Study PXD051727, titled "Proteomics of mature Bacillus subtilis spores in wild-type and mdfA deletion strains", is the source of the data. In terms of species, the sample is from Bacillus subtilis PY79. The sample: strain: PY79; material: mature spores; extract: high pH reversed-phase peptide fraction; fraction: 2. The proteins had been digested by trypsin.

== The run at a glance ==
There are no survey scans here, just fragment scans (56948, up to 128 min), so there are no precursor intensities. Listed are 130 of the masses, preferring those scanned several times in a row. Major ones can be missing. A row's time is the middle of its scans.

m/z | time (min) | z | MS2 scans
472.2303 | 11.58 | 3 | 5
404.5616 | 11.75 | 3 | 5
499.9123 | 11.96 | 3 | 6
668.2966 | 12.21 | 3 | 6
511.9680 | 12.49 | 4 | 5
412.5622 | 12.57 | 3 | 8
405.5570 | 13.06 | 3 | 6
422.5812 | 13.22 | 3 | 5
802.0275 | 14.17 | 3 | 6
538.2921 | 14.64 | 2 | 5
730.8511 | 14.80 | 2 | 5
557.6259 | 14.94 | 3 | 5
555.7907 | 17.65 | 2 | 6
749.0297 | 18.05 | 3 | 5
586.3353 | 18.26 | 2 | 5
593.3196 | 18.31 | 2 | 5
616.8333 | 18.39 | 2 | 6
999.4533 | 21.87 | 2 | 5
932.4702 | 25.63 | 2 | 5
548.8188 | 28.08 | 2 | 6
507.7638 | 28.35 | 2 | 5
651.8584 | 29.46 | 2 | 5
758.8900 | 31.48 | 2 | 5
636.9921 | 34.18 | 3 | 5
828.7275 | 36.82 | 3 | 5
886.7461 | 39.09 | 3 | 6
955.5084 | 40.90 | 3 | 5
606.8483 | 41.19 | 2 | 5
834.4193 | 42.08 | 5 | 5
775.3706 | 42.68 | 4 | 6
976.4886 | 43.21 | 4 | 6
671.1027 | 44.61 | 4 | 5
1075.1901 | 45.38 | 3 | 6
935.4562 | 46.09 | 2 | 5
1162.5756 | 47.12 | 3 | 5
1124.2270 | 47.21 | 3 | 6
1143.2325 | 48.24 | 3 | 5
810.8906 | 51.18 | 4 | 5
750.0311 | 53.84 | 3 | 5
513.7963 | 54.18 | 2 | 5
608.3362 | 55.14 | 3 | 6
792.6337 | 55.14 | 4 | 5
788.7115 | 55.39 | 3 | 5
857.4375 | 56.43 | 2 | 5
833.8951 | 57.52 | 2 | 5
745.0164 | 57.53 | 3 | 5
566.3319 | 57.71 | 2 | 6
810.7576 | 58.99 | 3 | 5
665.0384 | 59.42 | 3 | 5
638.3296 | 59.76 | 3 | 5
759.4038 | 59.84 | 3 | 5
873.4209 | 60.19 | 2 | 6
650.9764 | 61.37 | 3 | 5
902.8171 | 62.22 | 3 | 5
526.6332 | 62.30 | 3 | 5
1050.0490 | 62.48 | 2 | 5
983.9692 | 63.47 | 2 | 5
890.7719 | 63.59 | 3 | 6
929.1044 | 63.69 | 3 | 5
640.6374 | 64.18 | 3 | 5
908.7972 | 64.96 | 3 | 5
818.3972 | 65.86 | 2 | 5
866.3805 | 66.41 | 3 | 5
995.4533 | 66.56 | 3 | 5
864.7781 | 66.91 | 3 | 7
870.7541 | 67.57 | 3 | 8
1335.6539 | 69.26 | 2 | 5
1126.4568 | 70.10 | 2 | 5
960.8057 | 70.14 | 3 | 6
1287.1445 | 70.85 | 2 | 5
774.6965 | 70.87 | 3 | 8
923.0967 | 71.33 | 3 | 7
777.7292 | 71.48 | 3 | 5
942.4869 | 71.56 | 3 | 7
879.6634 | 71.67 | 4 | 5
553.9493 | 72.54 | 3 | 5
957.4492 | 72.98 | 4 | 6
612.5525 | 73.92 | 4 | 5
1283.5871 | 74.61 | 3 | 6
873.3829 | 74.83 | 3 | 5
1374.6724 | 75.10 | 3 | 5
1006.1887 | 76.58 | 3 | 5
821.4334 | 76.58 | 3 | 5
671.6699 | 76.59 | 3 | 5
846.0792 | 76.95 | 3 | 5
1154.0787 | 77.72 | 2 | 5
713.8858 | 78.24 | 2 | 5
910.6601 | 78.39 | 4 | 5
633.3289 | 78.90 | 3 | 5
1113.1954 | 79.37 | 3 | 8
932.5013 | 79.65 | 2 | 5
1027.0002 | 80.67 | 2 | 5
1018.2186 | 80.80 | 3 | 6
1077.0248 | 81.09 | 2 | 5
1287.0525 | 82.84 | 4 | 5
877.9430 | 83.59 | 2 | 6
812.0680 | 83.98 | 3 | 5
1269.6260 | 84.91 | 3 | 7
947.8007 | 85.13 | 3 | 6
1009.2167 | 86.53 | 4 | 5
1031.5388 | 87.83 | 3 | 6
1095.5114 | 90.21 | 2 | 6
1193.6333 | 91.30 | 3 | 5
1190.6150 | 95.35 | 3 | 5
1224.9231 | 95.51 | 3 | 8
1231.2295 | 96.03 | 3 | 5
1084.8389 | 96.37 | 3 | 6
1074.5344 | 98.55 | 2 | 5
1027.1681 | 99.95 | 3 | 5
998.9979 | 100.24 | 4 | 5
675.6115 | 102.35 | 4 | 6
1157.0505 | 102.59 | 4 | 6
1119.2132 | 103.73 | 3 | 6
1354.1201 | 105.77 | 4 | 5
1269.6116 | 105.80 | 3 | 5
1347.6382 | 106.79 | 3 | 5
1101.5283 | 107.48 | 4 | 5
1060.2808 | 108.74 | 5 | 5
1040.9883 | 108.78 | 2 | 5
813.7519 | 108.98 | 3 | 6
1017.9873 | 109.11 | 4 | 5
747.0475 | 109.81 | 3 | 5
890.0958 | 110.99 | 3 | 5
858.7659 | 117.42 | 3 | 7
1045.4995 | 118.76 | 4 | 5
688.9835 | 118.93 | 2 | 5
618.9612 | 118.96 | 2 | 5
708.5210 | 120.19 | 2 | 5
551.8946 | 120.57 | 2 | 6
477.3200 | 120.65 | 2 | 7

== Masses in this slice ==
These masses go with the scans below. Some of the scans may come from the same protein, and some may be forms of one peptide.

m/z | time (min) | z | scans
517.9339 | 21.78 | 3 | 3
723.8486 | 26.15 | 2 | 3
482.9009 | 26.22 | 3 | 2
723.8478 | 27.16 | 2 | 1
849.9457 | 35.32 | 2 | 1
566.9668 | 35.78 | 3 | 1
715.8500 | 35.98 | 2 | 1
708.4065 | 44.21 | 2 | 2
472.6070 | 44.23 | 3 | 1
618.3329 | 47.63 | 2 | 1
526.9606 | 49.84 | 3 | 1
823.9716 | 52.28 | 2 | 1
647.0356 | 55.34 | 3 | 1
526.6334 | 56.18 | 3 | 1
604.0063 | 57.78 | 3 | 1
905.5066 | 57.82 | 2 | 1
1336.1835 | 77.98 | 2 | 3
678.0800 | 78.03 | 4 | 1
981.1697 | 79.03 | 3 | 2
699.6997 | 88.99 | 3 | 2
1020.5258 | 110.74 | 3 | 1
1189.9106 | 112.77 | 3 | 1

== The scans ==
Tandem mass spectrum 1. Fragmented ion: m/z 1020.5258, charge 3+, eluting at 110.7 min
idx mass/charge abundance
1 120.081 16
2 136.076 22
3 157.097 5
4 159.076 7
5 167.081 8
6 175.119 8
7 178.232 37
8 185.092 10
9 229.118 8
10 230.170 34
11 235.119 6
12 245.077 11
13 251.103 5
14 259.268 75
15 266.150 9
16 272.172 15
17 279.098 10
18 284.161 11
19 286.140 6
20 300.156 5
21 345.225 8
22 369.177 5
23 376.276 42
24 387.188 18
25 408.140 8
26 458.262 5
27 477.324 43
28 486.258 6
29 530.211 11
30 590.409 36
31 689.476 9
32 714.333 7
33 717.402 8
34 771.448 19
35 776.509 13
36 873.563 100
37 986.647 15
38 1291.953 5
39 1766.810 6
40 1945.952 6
Fragment matches:
immonium F: 120.08
immonium Y: 136.08
PS-CO internal: 157.10
b2: 159.08
PS-H2O internal: 167.08
PS internal: 185.09
LD internal: 229.12
whole tag: 230.17
DE internal: 245.08
SY internal: 251.10
PSV-H2O internal: 266.15
YD internal: 279.10
PSV internal: 284.16
ALD internal: 300.16
b4-H2O: 369.18
y1: 376.28
b4: 387.19
YDE internal: 408.14
a5: 458.26
y2: 477.32
b5: 486.26
y3: 590.41
y4: 689.48
y5: 776.51
y6: 873.56
y7: 986.65
Likeliest peptide: SALDVVDDSYANGIYDEFVIPSVITK(tmt) - 0.90

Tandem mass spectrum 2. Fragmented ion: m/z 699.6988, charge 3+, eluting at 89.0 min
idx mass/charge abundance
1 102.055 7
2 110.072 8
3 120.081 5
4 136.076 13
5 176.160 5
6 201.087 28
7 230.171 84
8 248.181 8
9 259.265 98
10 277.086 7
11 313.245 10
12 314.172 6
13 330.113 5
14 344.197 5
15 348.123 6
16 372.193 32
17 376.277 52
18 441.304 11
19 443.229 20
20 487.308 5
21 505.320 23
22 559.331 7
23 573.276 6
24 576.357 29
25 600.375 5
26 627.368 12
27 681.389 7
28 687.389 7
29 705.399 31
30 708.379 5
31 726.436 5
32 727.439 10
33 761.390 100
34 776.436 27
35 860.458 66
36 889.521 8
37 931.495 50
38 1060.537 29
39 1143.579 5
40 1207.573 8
Fragment matches:
immonium E: 102.06
AE internal: 201.09
whole tag: 230.17
EM(ox) internal: 277.09
LAE internal: 314.17
AEM(ox)-H2O internal: 330.11
y4-H2O++: 344.20
AEM(ox) internal: 348.12
y1: 376.28
y2-H2O: 487.31
y2: 505.32
b3: 559.33
y3: 576.36
y4-H2O: 687.39
y4: 705.40
b5: 761.39
y5: 776.44
b6: 860.46
y6: 889.52
b7: 931.50
b8: 1060.54
b9-CH4SO: 1143.58
b9: 1207.57
Likeliest peptide: (tmt)-ESLSDVAEM(ox)LAEAEK(tmt) selected as M+1 - 0.99

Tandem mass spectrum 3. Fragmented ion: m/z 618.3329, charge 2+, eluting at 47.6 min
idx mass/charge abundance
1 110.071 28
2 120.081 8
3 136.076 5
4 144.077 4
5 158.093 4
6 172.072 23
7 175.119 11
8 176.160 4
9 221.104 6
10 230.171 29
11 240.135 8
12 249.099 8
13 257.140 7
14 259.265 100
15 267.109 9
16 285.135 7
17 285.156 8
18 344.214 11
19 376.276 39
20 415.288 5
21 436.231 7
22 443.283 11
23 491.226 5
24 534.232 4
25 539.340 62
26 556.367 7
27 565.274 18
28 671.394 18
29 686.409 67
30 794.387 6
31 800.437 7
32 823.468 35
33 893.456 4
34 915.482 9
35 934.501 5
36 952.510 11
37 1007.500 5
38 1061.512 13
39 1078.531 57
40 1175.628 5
Fragment matches:
immonium F: 120.08
y1-NH3: 158.09
y1: 175.12
whole tag: 230.17
b1: 344.21
a2: 415.29
y3: 436.23
b2: 443.28
b3-NH3: 539.34
b3: 556.37
y4: 565.27
b4: 671.39
b5: 800.44
Likeliest peptide: (tmt)-NVLDENFR - 0.99

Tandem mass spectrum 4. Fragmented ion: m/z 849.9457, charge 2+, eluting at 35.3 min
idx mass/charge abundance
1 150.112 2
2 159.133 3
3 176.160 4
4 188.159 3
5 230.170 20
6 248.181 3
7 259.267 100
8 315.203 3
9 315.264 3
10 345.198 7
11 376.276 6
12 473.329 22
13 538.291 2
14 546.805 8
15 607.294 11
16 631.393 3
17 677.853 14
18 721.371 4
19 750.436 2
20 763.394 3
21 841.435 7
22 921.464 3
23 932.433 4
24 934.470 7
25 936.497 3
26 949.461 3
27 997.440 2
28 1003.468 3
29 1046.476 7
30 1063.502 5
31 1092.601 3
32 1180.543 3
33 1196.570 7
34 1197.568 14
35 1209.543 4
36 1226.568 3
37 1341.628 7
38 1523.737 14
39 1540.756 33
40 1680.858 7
Fragment matches:
whole tag: 230.17
b1: 345.20
y1: 376.28
y2: 473.33
y7-NH3++: 538.29
y7++: 546.81
b3: 607.29
y9++: 677.85
y4: 750.44
b4: 763.39
precursor-NH3++: 841.44
a6: 921.46
b6-NH3: 932.43
y6: 936.50
b6: 949.46
b7-NH3: 1046.48
b7: 1063.50
y7: 1092.60
b8-NH3: 1209.54
b8: 1226.57
Likeliest peptide: (tmt)-DFDRGENYPK(tmt) - 0.99

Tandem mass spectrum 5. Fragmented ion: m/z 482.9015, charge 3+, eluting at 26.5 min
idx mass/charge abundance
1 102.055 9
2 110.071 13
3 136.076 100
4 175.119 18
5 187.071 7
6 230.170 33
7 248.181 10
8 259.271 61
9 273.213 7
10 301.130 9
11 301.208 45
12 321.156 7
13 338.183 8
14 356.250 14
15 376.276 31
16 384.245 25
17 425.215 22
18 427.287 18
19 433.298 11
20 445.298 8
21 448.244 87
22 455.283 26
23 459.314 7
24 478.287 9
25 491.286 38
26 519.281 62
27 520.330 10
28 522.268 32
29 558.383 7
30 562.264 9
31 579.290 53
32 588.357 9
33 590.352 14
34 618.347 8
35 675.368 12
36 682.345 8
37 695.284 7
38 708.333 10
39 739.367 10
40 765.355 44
Fragment matches:
immonium E: 102.06
immonium Y: 136.08
y1: 175.12
GE internal: 187.07
whole tag: 230.17
a1: 273.21
b1: 301.21
y2-NH3: 321.16
y2: 338.18
b2-CH4SO: 384.25
y3: 425.22
b2: 448.24
b3-CH4SO: 455.28
a3: 491.29
b3: 519.28
y4: 522.27
y5-NH3: 562.26
y5: 579.29
b4-CH4SO: 618.35
b5-CH4SO: 675.37
b4: 682.35
y6: 708.33
b5: 739.37
y7: 765.36
Likeliest peptide: (tmt)-AM(ox)AYGEGPSYR - 0.99

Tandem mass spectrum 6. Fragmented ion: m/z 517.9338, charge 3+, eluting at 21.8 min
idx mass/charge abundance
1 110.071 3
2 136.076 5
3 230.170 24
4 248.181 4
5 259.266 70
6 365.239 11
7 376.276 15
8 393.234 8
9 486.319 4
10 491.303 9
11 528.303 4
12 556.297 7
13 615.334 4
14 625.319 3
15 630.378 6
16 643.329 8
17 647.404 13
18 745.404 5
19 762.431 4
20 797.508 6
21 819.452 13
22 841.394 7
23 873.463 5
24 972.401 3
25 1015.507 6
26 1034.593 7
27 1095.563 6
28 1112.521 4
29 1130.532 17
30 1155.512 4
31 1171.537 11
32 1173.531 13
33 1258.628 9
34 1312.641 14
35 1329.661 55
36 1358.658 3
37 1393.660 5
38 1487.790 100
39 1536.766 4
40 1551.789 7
Fragment matches:
immonium Y: 136.08
whole tag: 230.17
a1: 365.24
y1: 376.28
b1: 393.23
y2: 491.30
a2: 528.30
b2: 556.30
a3: 615.33
b3-H2O: 625.32
y3-NH3: 630.38
b3: 643.33
y3: 647.40
y4-NH3: 745.40
y4: 762.43
b5-CH4SO: 841.39
y7-CH4SO: 1095.56
b7-CH4SO: 1112.52
precursor: 1551.79
Likeliest peptide: (tmt)-YYSM(ox)DRDK(tmt) - 0.99

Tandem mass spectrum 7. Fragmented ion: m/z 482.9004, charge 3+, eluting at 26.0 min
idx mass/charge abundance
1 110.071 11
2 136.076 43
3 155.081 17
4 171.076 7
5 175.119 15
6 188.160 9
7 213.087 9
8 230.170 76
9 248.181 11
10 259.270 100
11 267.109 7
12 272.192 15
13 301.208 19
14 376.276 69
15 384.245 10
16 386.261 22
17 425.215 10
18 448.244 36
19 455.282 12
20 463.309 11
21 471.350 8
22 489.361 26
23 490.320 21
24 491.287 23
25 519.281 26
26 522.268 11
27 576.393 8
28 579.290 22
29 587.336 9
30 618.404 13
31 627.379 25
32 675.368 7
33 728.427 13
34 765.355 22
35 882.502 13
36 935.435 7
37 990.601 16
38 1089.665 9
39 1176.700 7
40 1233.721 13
The same precursor as scan 5. Recurring here: that scan's b1, b2, b3, y1, y3, y4, y5 and y7.
Fragment matches:
immonium Y: 136.08
y1: 175.12
whole tag: 230.17
b1: 301.21
b2-CH4SO: 384.25
y3: 425.22
b2: 448.24
b3-CH4SO: 455.28
a3: 491.29
b3: 519.28
y4: 522.27
y5: 579.29
b5-CH4SO: 675.37
y7: 765.36
Likeliest peptide: (tmt)-AM(ox)AYGEGPSYR - 0.99

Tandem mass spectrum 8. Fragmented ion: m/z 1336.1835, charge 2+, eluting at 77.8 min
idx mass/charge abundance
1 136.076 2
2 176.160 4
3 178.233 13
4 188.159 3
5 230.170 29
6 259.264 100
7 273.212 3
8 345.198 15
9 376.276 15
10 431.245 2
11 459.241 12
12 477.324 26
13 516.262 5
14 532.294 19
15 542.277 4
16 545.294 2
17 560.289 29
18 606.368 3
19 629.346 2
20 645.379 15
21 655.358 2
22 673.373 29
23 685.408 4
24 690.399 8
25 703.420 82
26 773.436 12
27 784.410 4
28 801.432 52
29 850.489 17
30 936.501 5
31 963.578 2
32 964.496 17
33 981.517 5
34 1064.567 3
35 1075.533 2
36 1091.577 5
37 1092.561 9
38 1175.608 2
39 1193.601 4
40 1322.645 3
Fragment matches:
immonium Y: 136.08
whole tag: 230.17
b1: 345.20
y1: 376.28
a2: 431.25
b2: 459.24
y2: 477.32
a3: 532.29
b3-H2O: 542.28
b3: 560.29
y3: 606.37
a4: 645.38
b4-H2O: 655.36
b4: 673.37
y4-H2O: 685.41
y4: 703.42
a5: 773.44
b5-NH3: 784.41
b5: 801.43
y5: 850.49
a6: 936.50
y6: 963.58
b6: 964.50
b7-NH3: 1075.53
b7: 1092.56
b8: 1193.60
b9: 1322.65
Likeliest peptide: (tmt)-DNTLQYQTEAADELFPETK(tmt) - 0.99

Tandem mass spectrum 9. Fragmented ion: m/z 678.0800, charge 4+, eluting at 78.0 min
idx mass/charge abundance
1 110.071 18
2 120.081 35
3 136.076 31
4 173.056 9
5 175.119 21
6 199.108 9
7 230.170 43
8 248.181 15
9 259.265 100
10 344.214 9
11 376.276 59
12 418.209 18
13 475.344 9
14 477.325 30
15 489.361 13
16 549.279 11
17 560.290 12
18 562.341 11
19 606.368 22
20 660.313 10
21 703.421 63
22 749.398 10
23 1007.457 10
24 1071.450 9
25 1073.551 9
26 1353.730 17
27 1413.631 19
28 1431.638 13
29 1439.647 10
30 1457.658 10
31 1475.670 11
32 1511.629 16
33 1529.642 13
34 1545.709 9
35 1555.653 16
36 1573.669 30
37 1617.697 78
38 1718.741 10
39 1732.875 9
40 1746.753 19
Fragment matches:
immonium F: 120.08
immonium Y: 136.08
whole tag: 230.17
y1: 376.28
y2: 477.33
b3: 560.29
y3: 606.37
y4: 703.42
b10-H2O: 1413.63
b10: 1431.64
b12: 1617.70
a13: 1718.74
b13: 1746.75
Likeliest peptide: (tmt)-DNTLQYQTEAADELFPETK(tmt) with a calcium ion in place of two protons (+37.947 Da) (unlocalised) - 0.40

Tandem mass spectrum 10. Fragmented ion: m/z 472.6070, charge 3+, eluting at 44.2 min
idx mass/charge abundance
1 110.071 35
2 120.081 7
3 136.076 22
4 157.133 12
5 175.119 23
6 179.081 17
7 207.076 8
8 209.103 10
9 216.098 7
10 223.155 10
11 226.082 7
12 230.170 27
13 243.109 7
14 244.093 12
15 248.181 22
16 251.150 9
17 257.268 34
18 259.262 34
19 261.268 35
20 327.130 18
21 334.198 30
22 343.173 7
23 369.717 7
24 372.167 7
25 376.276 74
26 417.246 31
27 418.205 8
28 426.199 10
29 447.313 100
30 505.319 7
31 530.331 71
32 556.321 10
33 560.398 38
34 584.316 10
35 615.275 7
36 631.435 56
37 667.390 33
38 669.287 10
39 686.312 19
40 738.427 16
Fragment matches:
a2: 216.10
b2-H2O: 226.08
whole tag: 230.17
GNA internal: 243.11
b2: 244.09
b3-H2O: 327.13
y1: 376.28
b4-H2O: 426.20
y2: 447.31
y3: 560.40
b6: 615.28
y4: 631.44
b7-NH3: 669.29
b7: 686.31
Likeliest peptide: NETVGNAVALAK(tmt) - 0.99

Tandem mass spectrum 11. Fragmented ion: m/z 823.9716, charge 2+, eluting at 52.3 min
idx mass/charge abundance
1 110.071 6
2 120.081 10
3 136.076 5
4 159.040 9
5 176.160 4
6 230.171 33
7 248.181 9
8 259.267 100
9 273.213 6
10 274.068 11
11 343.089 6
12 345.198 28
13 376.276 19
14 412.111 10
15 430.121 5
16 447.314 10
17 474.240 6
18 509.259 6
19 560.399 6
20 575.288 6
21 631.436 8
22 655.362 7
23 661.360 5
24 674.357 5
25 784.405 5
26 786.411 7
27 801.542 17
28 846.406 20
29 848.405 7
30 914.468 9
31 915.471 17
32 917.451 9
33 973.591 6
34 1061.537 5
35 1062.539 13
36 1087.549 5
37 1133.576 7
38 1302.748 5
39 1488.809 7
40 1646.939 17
Compared with scan 10, the neutral mass is about 231.13 Da heavier. Recurring here: that scan's y1, y2, y3 and y4. Shifted by that mass: that scan's b6 to 846.41, b7 to 917.45.
Fragment matches:
whole tag: 230.17
b1: 345.20
y1: 376.28
y2: 447.31
b2: 474.24
y3: 560.40
b3: 575.29
y4: 631.44
b4: 674.36
y6: 801.54
b6: 846.41
b7: 917.45
y8: 973.59
b9: 1087.55
y11: 1302.75
precursor: 1646.94
Likeliest peptide: (tmt)-N(deam)ETVGN(deam)AVALAK(tmt) - 0.99

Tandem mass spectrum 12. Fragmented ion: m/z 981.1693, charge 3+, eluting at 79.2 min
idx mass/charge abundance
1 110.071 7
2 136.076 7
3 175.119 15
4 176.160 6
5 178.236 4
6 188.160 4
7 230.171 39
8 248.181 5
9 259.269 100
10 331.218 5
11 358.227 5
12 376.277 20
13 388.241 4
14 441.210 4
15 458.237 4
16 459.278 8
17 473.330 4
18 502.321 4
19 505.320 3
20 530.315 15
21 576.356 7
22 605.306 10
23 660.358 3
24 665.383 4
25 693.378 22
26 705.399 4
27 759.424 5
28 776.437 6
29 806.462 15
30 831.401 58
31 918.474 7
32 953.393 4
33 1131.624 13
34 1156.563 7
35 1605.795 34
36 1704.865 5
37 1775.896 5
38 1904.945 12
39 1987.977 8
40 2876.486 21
Fragment matches:
whole tag: 230.17
b1: 331.22
y1: 376.28
b2: 388.24
SVDR internal: 458.24
y2: 505.32
y3: 576.36
y4: 705.40
y5: 776.44
b7: 918.47
b13: 1605.80
b14: 1704.87
b15: 1775.90
b16: 1904.95
b17-CH4SO: 1987.98
Likeliest peptide: (tmt)-TGTQSVDRESLSDVAEM(ox)LAEAEK(tmt) selected as M+1 - 0.99

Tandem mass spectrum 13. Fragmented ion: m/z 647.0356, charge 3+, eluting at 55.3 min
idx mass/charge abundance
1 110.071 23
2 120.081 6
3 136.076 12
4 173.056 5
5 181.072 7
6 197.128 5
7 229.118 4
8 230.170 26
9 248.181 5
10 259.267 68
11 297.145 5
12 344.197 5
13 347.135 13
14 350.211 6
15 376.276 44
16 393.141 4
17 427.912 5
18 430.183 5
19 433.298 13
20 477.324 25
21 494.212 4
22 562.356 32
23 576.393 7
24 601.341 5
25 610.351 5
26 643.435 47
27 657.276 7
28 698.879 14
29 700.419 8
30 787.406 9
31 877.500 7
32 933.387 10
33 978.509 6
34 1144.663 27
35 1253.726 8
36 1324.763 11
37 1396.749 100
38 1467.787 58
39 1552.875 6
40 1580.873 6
Fragment matches:
immonium H: 110.07
y2-NH3: 229.12
whole tag: 230.17
b3: 601.34
DK(tmt)H internal: 610.35
b8++: 698.88
b5: 787.41
b6: 1144.66
b8: 1396.75
b9: 1467.79
a10: 1552.88
b10: 1580.87
Likeliest peptide: (tmt)-EIEADK(tmt)HDAIILN - 0.95

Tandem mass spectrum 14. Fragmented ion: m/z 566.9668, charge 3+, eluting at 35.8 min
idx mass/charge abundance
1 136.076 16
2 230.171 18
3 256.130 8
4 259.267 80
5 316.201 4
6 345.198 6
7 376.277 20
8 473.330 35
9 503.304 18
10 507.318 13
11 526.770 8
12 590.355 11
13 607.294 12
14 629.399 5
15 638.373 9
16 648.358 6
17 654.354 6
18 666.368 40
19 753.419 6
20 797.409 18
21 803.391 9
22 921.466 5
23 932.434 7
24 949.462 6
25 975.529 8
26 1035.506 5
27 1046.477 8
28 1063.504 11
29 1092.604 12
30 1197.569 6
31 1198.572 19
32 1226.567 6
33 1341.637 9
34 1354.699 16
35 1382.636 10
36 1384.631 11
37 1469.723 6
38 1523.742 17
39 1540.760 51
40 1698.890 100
Same neutral mass as scan 4, at another charge and at about the same time. The peaks in common include scan 4's b1, b3, b6, b7, b8, y1, y2 and y7.
Fragment matches:
immonium Y: 136.08
whole tag: 230.17
b1: 345.20
y1: 376.28
y2: 473.33
b3: 607.29
b5-NH3: 803.39
a6: 921.47
b6-NH3: 932.43
b6: 949.46
a7: 1035.51
b7-NH3: 1046.48
b7: 1063.50
y7: 1092.60
a8: 1198.57
b8: 1226.57
y9: 1354.70
precursor: 1698.89
Likeliest peptide: (tmt)-DFDRGENYPK(tmt) - 0.99

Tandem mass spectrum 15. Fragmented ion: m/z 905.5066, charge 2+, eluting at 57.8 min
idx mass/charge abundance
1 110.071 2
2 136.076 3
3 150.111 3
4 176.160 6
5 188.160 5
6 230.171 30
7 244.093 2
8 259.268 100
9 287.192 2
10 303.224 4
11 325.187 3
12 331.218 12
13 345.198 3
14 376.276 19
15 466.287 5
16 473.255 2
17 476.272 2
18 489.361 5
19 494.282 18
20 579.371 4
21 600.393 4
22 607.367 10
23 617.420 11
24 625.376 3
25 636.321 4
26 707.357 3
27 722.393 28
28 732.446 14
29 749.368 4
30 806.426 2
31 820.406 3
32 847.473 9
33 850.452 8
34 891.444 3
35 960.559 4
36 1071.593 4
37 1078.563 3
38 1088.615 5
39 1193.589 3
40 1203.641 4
Fragment matches:
immonium Y: 136.08
whole tag: 230.17
N(deam)Q internal: 244.09
a1: 303.22
b1: 331.22
y1: 376.28
a2: 466.29
b2-H2O: 476.27
y2: 489.36
b2: 494.28
a3: 579.37
y3-NH3: 600.39
b3: 607.37
y3: 617.42
b4: 722.39
y4: 732.45
y5: 847.47
b5: 850.45
y6: 960.56
y7-NH3: 1071.59
b7: 1078.56
y7: 1088.62
b8: 1193.59
y8: 1203.64
Likeliest peptide: (tmt)-TYIN(deam)QLN(deam)DQIK(tmt) - 0.99

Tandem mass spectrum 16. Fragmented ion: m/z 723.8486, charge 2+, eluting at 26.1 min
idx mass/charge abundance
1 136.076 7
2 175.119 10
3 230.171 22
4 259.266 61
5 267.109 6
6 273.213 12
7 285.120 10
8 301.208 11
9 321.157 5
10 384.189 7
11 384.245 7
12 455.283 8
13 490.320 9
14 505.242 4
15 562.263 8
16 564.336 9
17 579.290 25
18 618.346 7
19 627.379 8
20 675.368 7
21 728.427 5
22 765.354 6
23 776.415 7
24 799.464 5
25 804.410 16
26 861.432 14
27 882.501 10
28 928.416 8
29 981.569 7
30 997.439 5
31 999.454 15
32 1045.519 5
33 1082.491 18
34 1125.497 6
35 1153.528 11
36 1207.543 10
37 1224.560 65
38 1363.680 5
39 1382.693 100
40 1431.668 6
Same neutral mass as scan 5, at another charge and at about the same time. Recurring here: scan 5's b1, y1, y5 and y7.
Fragment matches:
immonium Y: 136.08
y1: 175.12
whole tag: 230.17
a1: 273.21
b1: 301.21
y2-NH3: 321.16
b2-CH4SO: 384.25
b3-CH4SO: 455.28
y4-NH3: 505.24
y5-NH3: 562.26
y5: 579.29
b4-CH4SO: 618.35
b5-CH4SO: 675.37
y7: 765.35
b6-CH4SO: 804.41
b7-CH4SO: 861.43
y8: 928.42
y9: 999.45
b9-CH4SO: 1045.52
y10-CH4SO: 1082.49
Likeliest peptide: (tmt)-AM(ox)AYGEGPSYR - 0.99

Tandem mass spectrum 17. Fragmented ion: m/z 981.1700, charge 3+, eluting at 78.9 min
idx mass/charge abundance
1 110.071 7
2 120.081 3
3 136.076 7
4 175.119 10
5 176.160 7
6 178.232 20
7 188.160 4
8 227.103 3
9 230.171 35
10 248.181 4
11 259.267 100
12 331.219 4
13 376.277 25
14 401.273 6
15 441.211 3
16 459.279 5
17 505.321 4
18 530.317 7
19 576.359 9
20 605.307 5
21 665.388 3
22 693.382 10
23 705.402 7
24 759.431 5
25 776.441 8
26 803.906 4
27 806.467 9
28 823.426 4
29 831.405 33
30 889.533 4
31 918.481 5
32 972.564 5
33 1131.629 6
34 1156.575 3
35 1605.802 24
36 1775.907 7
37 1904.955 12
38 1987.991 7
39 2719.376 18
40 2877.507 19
Fragment matches:
whole tag: 230.17
b1: 331.22
y1: 376.28
y2: 505.32
y3: 576.36
y4: 705.40
y5: 776.44
y6: 889.53
b7: 918.48
y7-CH4SO: 972.56
b13: 1605.80
b15: 1775.91
b16: 1904.96
b17-CH4SO: 1987.99
Likeliest peptide: (tmt)-TGTQSVDRESLSDVAEM(ox)LAEAEK(tmt) selected as M+1 - 0.99

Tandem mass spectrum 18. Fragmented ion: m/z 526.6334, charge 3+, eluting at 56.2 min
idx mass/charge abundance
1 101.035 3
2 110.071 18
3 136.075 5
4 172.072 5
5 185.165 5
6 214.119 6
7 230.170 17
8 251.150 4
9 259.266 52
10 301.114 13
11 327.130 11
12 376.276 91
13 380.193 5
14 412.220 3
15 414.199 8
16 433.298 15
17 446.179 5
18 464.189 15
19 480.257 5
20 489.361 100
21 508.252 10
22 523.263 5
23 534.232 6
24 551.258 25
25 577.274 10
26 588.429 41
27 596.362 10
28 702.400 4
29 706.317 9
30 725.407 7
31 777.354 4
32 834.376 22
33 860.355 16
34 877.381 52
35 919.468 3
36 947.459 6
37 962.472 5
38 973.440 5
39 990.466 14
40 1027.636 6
Fragment matches: no assignments
Likeliest peptide: unassigned

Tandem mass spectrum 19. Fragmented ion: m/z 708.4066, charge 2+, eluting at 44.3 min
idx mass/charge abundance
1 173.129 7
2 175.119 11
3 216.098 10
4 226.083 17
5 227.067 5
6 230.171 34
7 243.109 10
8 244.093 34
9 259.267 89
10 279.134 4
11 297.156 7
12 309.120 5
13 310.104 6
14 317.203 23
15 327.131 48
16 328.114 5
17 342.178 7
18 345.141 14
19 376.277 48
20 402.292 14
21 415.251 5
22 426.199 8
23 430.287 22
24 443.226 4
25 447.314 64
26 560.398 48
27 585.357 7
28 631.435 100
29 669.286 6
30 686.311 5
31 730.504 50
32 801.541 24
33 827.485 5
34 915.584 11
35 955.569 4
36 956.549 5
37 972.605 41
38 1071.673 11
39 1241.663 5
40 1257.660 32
The same neutral mass as scan 10, in a different charge state and at about the same time. Shared peaks include that scan's b2, b7, y1, y2, y3 and y4.
Fragment matches:
a2: 216.10
b2-H2O: 226.08
b2-NH3: 227.07
whole tag: 230.17
GNA internal: 243.11
b2: 244.09
b3-H2O: 327.13
b3-NH3: 328.11
VGNA internal: 342.18
b3: 345.14
y1: 376.28
b4-H2O: 426.20
y2-NH3: 430.29
y2: 447.31
y3: 560.40
y4: 631.44
b7-NH3: 669.29
b7: 686.31
y5: 730.50
y6: 801.54
y7: 915.58
y8: 972.61
y9: 1071.67
Likeliest peptide: NETVGNAVALAK(tmt) - 0.99

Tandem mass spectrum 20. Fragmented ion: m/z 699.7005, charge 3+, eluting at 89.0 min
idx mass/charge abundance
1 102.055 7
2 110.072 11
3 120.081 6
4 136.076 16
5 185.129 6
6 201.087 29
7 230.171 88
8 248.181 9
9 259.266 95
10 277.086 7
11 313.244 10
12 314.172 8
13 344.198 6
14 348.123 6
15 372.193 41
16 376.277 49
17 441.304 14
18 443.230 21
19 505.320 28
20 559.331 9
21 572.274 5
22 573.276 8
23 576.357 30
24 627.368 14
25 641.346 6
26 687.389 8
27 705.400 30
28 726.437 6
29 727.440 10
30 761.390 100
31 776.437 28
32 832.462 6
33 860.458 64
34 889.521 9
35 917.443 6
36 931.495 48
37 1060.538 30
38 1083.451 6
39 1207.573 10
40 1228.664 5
Fragment matches:
immonium E: 102.06
LA internal: 185.13
AE internal: 201.09
whole tag: 230.17
EM(ox) internal: 277.09
LAE internal: 314.17
y4-H2O++: 344.20
AEM(ox) internal: 348.12
y1: 376.28
y2: 505.32
b3: 559.33
y3: 576.36
y4-H2O: 687.39
y4: 705.40
b5: 761.39
y5: 776.44
a6: 832.46
b6: 860.46
y6: 889.52
b7: 931.50
b8: 1060.54
b9: 1207.57
Likeliest peptide: (tmt)-ESLSDVAEM(ox)LAEAEK(tmt) selected as M+1 - 0.99

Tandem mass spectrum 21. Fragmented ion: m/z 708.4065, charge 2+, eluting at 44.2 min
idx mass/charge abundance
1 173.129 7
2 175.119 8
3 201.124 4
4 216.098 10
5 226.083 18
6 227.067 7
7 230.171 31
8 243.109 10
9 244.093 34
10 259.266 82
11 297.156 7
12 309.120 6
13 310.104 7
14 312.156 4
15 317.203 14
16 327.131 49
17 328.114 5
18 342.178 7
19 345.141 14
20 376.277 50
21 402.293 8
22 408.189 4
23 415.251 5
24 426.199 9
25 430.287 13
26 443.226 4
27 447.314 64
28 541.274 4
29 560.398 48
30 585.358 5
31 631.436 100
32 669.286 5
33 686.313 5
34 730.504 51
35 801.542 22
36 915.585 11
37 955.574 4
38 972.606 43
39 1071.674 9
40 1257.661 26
Same precursor as scan 19 and at about the same time. The peaks in common include scan 19's y2, y3, y4, y5, y6, y7, y8 and y9.
Fragment matches:
TV-CO internal: 173.13
TV internal: 201.12
a2: 216.10
b2-H2O: 226.08
b2-NH3: 227.07
whole tag: 230.17
GNA internal: 243.11
b2: 244.09
b3-H2O: 327.13
b3-NH3: 328.11
VGNA internal: 342.18
b3: 345.14
y1: 376.28
b4-H2O: 426.20
y2-NH3: 430.29
y2: 447.31
y3: 560.40
y4: 631.44
b7-NH3: 669.29
b7: 686.31
y5: 730.50
y6: 801.54
y7: 915.59
y8-NH3: 955.57
y8: 972.61
y9: 1071.67
Likeliest peptide: NETVGNAVALAK(tmt) - 0.99

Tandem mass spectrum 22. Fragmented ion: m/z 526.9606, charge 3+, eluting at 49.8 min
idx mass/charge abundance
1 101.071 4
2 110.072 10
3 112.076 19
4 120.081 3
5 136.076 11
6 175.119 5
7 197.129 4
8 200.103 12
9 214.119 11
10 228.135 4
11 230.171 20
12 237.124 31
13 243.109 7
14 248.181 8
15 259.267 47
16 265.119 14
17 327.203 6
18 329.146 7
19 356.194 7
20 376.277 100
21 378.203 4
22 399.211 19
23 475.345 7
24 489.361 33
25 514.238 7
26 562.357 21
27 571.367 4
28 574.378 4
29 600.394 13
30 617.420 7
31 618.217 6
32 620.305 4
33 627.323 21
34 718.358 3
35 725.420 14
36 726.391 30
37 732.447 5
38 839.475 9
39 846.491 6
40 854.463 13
Compared with scan 15, the neutral mass is about 231.14 Da lighter. The peaks in common include scan 15's y1, y2, y3 and y4.
Fragment matches:
immonium Q: 101.07
immonium Y: 136.08
IN internal: 228.14
whole tag: 230.17
a2: 237.12
NQ internal: 243.11
b2: 265.12
INQ internal: 356.19
y1: 376.28
b3: 378.20
y2: 489.36
y3-NH3: 600.39
y3: 617.42
b5: 620.31
y4: 732.45
y5: 846.49
Likeliest peptide: TYINQLNDQIK(tmt) - 0.99

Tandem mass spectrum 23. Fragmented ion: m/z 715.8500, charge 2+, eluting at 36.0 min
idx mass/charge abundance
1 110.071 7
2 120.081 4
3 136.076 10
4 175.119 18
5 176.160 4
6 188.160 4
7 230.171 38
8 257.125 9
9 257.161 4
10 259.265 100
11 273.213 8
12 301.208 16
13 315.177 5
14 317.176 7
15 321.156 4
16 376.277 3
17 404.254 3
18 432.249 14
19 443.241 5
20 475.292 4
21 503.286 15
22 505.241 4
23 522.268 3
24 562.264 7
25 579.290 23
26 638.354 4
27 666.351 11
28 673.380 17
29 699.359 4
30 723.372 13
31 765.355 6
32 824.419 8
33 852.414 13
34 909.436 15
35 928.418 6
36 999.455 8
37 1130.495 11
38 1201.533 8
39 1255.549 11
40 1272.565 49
Relative to scan 7, the neutral mass is about 15.99 Da lighter. The peaks in common include scan 7's b1, y1, y4, y5 and y7. Moved by the same mass: scan 7's b2 to 432.25, b3 to 503.29.
Fragment matches:
immonium Y: 136.08
y1: 175.12
whole tag: 230.17
a1: 273.21
b1: 301.21
y2-NH3: 321.16
a2: 404.25
b2: 432.25
a3: 475.29
b3: 503.29
y4-NH3: 505.24
y4: 522.27
y5-NH3: 562.26
y5: 579.29
a4: 638.35
b4: 666.35
b5: 723.37
y7: 765.36
a6: 824.42
b6: 852.41
b7: 909.44
y8: 928.42
y9: 999.46
y10: 1130.50
Likeliest peptide: (tmt)-AMAYGEGPSYR - 0.99

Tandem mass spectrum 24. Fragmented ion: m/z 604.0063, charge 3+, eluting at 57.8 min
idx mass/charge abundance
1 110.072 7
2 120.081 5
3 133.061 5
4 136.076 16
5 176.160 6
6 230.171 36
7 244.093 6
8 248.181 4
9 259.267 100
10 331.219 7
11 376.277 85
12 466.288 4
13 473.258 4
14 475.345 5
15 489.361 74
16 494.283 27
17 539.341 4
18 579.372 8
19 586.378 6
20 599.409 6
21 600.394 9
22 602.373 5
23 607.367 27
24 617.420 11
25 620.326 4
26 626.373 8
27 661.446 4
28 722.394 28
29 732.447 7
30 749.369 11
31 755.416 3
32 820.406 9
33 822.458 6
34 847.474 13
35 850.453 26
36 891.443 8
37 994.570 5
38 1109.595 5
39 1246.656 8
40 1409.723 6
Same neutral mass as scan 15, in a different charge state and at about the same time. Recurring here: that scan's b3, b4, b5, y1, y2, y3, y4 and y5.
Fragment matches:
immonium Y: 136.08
whole tag: 230.17
N(deam)Q internal: 244.09
b1: 331.22
y1: 376.28
a2: 466.29
y2: 489.36
b2: 494.28
a3: 579.37
y3-H2O: 599.41
y3-NH3: 600.39
b3: 607.37
y3: 617.42
b4: 722.39
y4: 732.45
a5: 822.46
y5: 847.47
b5: 850.45
Likeliest peptide: (tmt)-TYIN(deam)QLN(deam)DQIK(tmt) - 0.99

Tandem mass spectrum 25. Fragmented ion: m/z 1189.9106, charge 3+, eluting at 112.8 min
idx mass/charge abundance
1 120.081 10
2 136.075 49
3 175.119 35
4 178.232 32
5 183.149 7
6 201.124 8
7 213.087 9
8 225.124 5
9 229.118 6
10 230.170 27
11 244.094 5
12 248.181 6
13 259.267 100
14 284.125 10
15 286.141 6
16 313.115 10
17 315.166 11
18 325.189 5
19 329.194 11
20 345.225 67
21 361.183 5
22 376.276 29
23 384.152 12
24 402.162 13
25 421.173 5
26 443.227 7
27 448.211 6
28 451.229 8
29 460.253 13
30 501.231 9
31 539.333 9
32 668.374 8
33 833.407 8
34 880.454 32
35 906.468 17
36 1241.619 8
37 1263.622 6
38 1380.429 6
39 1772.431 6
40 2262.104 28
Fragment matches: no assignments
Likeliest peptide: no confident match

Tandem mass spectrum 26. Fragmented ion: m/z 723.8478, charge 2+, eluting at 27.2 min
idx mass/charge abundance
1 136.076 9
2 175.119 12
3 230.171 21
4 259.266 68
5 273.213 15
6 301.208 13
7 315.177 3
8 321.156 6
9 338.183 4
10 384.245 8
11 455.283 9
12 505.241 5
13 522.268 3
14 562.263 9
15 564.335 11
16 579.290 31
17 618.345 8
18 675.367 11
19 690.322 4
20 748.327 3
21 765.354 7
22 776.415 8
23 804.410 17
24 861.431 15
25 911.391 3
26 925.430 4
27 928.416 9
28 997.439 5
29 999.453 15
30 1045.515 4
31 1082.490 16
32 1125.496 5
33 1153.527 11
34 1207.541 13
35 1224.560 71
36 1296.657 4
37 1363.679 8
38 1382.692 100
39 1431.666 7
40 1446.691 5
Same precursor as scan 16. The peaks in common include that scan's b1, y1, y5, y7, y8 and y9.
Fragment matches:
immonium Y: 136.08
y1: 175.12
whole tag: 230.17
a1: 273.21
b1: 301.21
y2-NH3: 321.16
y2: 338.18
b2-CH4SO: 384.25
b3-CH4SO: 455.28
y4-NH3: 505.24
y4: 522.27
y5-NH3: 562.26
y5: 579.29
b4-CH4SO: 618.35
b5-CH4SO: 675.37
y6-H2O: 690.32
y7-NH3: 748.33
y7: 765.35
b6-CH4SO: 804.41
b7-CH4SO: 861.43
y8-NH3: 911.39
b7: 925.43
y8: 928.42
y9: 999.45
b9-CH4SO: 1045.52
y10-CH4SO: 1082.49
precursor: 1446.69
Likeliest peptide: (tmt)-AM(ox)AYGEGPSYR - 0.99

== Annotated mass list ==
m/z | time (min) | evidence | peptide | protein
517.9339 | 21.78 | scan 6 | (tmt)-YYSM(ox)DRDK(tmt) | gpmI
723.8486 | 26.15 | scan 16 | (tmt)-AM(ox)AYGEGPSYR | gpmI
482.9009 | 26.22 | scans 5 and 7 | (tmt)-AM(ox)AYGEGPSYR | gpmI
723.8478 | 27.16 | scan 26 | (tmt)-AM(ox)AYGEGPSYR | gpmI
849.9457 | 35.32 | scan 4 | (tmt)-DFDRGENYPK(tmt) | gpmI
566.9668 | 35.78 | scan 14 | (tmt)-DFDRGENYPK(tmt) | gpmI
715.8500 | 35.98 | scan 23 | (tmt)-AMAYGEGPSYR | gpmI
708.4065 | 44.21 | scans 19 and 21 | NETVGNAVALAK(tmt) | gpmI
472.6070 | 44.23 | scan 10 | NETVGNAVALAK(tmt) | gpmI
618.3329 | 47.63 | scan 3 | (tmt)-NVLDENFR | yndM
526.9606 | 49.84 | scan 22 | TYINQLNDQIK(tmt) | gpmI
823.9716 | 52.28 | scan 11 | (tmt)-N(deam)ETVGN(deam)AVALAK(tmt) | gpmI
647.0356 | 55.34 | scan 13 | (tmt)-EIEADK(tmt)HDAIILN | gpmI
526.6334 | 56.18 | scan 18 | not assigned | -
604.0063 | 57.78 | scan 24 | (tmt)-TYIN(deam)QLN(deam)DQIK(tmt) | gpmI
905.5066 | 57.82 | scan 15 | (tmt)-TYIN(deam)QLN(deam)DQIK(tmt) | gpmI
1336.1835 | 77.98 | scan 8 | (tmt)-DNTLQYQTEAADELFPETK(tmt) | yndM
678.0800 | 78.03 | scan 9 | (tmt)-DNTLQYQTEAADELFPETK(tmt) and a calcium ion in place of two protons (+37.947 Da), position not fixed by the fragments (only a guess) | yndM, if the peptide is right
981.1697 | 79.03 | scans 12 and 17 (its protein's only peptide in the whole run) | (tmt)-TGTQSVDRESLSDVAEM(ox)LAEAEK(tmt) selected as M+1 | menD (rests on one peptide)
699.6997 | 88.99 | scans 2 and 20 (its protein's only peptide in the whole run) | (tmt)-ESLSDVAEM(ox)LAEAEK(tmt) selected as M+1 | menD (rests on one peptide)
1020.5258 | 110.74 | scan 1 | SALDVVDDSYANGIYDEFVIPSVITK(tmt) | gpmI
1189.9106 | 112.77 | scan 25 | not assigned | -

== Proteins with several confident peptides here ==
- Scans 1, 4, 5, 6, 7, 10, 11, 13, 14, 15, 16, 19, 21, 22, 23, 24 and 26: 7 peptides of 2,3-bisphosphoglycerate-independent phosphoglycerate mutase (gpmI, P39773). These scans cover residues 18-29, 162-172, 186-193, 204-240, 279-288 and 386-398 of its 511 residues.
- Scans 2, 12, 17 and 20: 2 peptides of 2-succinyl-5-enolpyruvyl-6-hydroxy-3-cyclohexene-1-carboxylate synthase (menD, P23970). These scans cover residues 199-221 of its 580 residues.
- Scans 3 and 8: 2 peptides of Uncharacterized membrane protein YndM (yndM, O31816). These scans cover residues 142-149 and 156-174 of its 179 residues. Scan 9 may belong here too.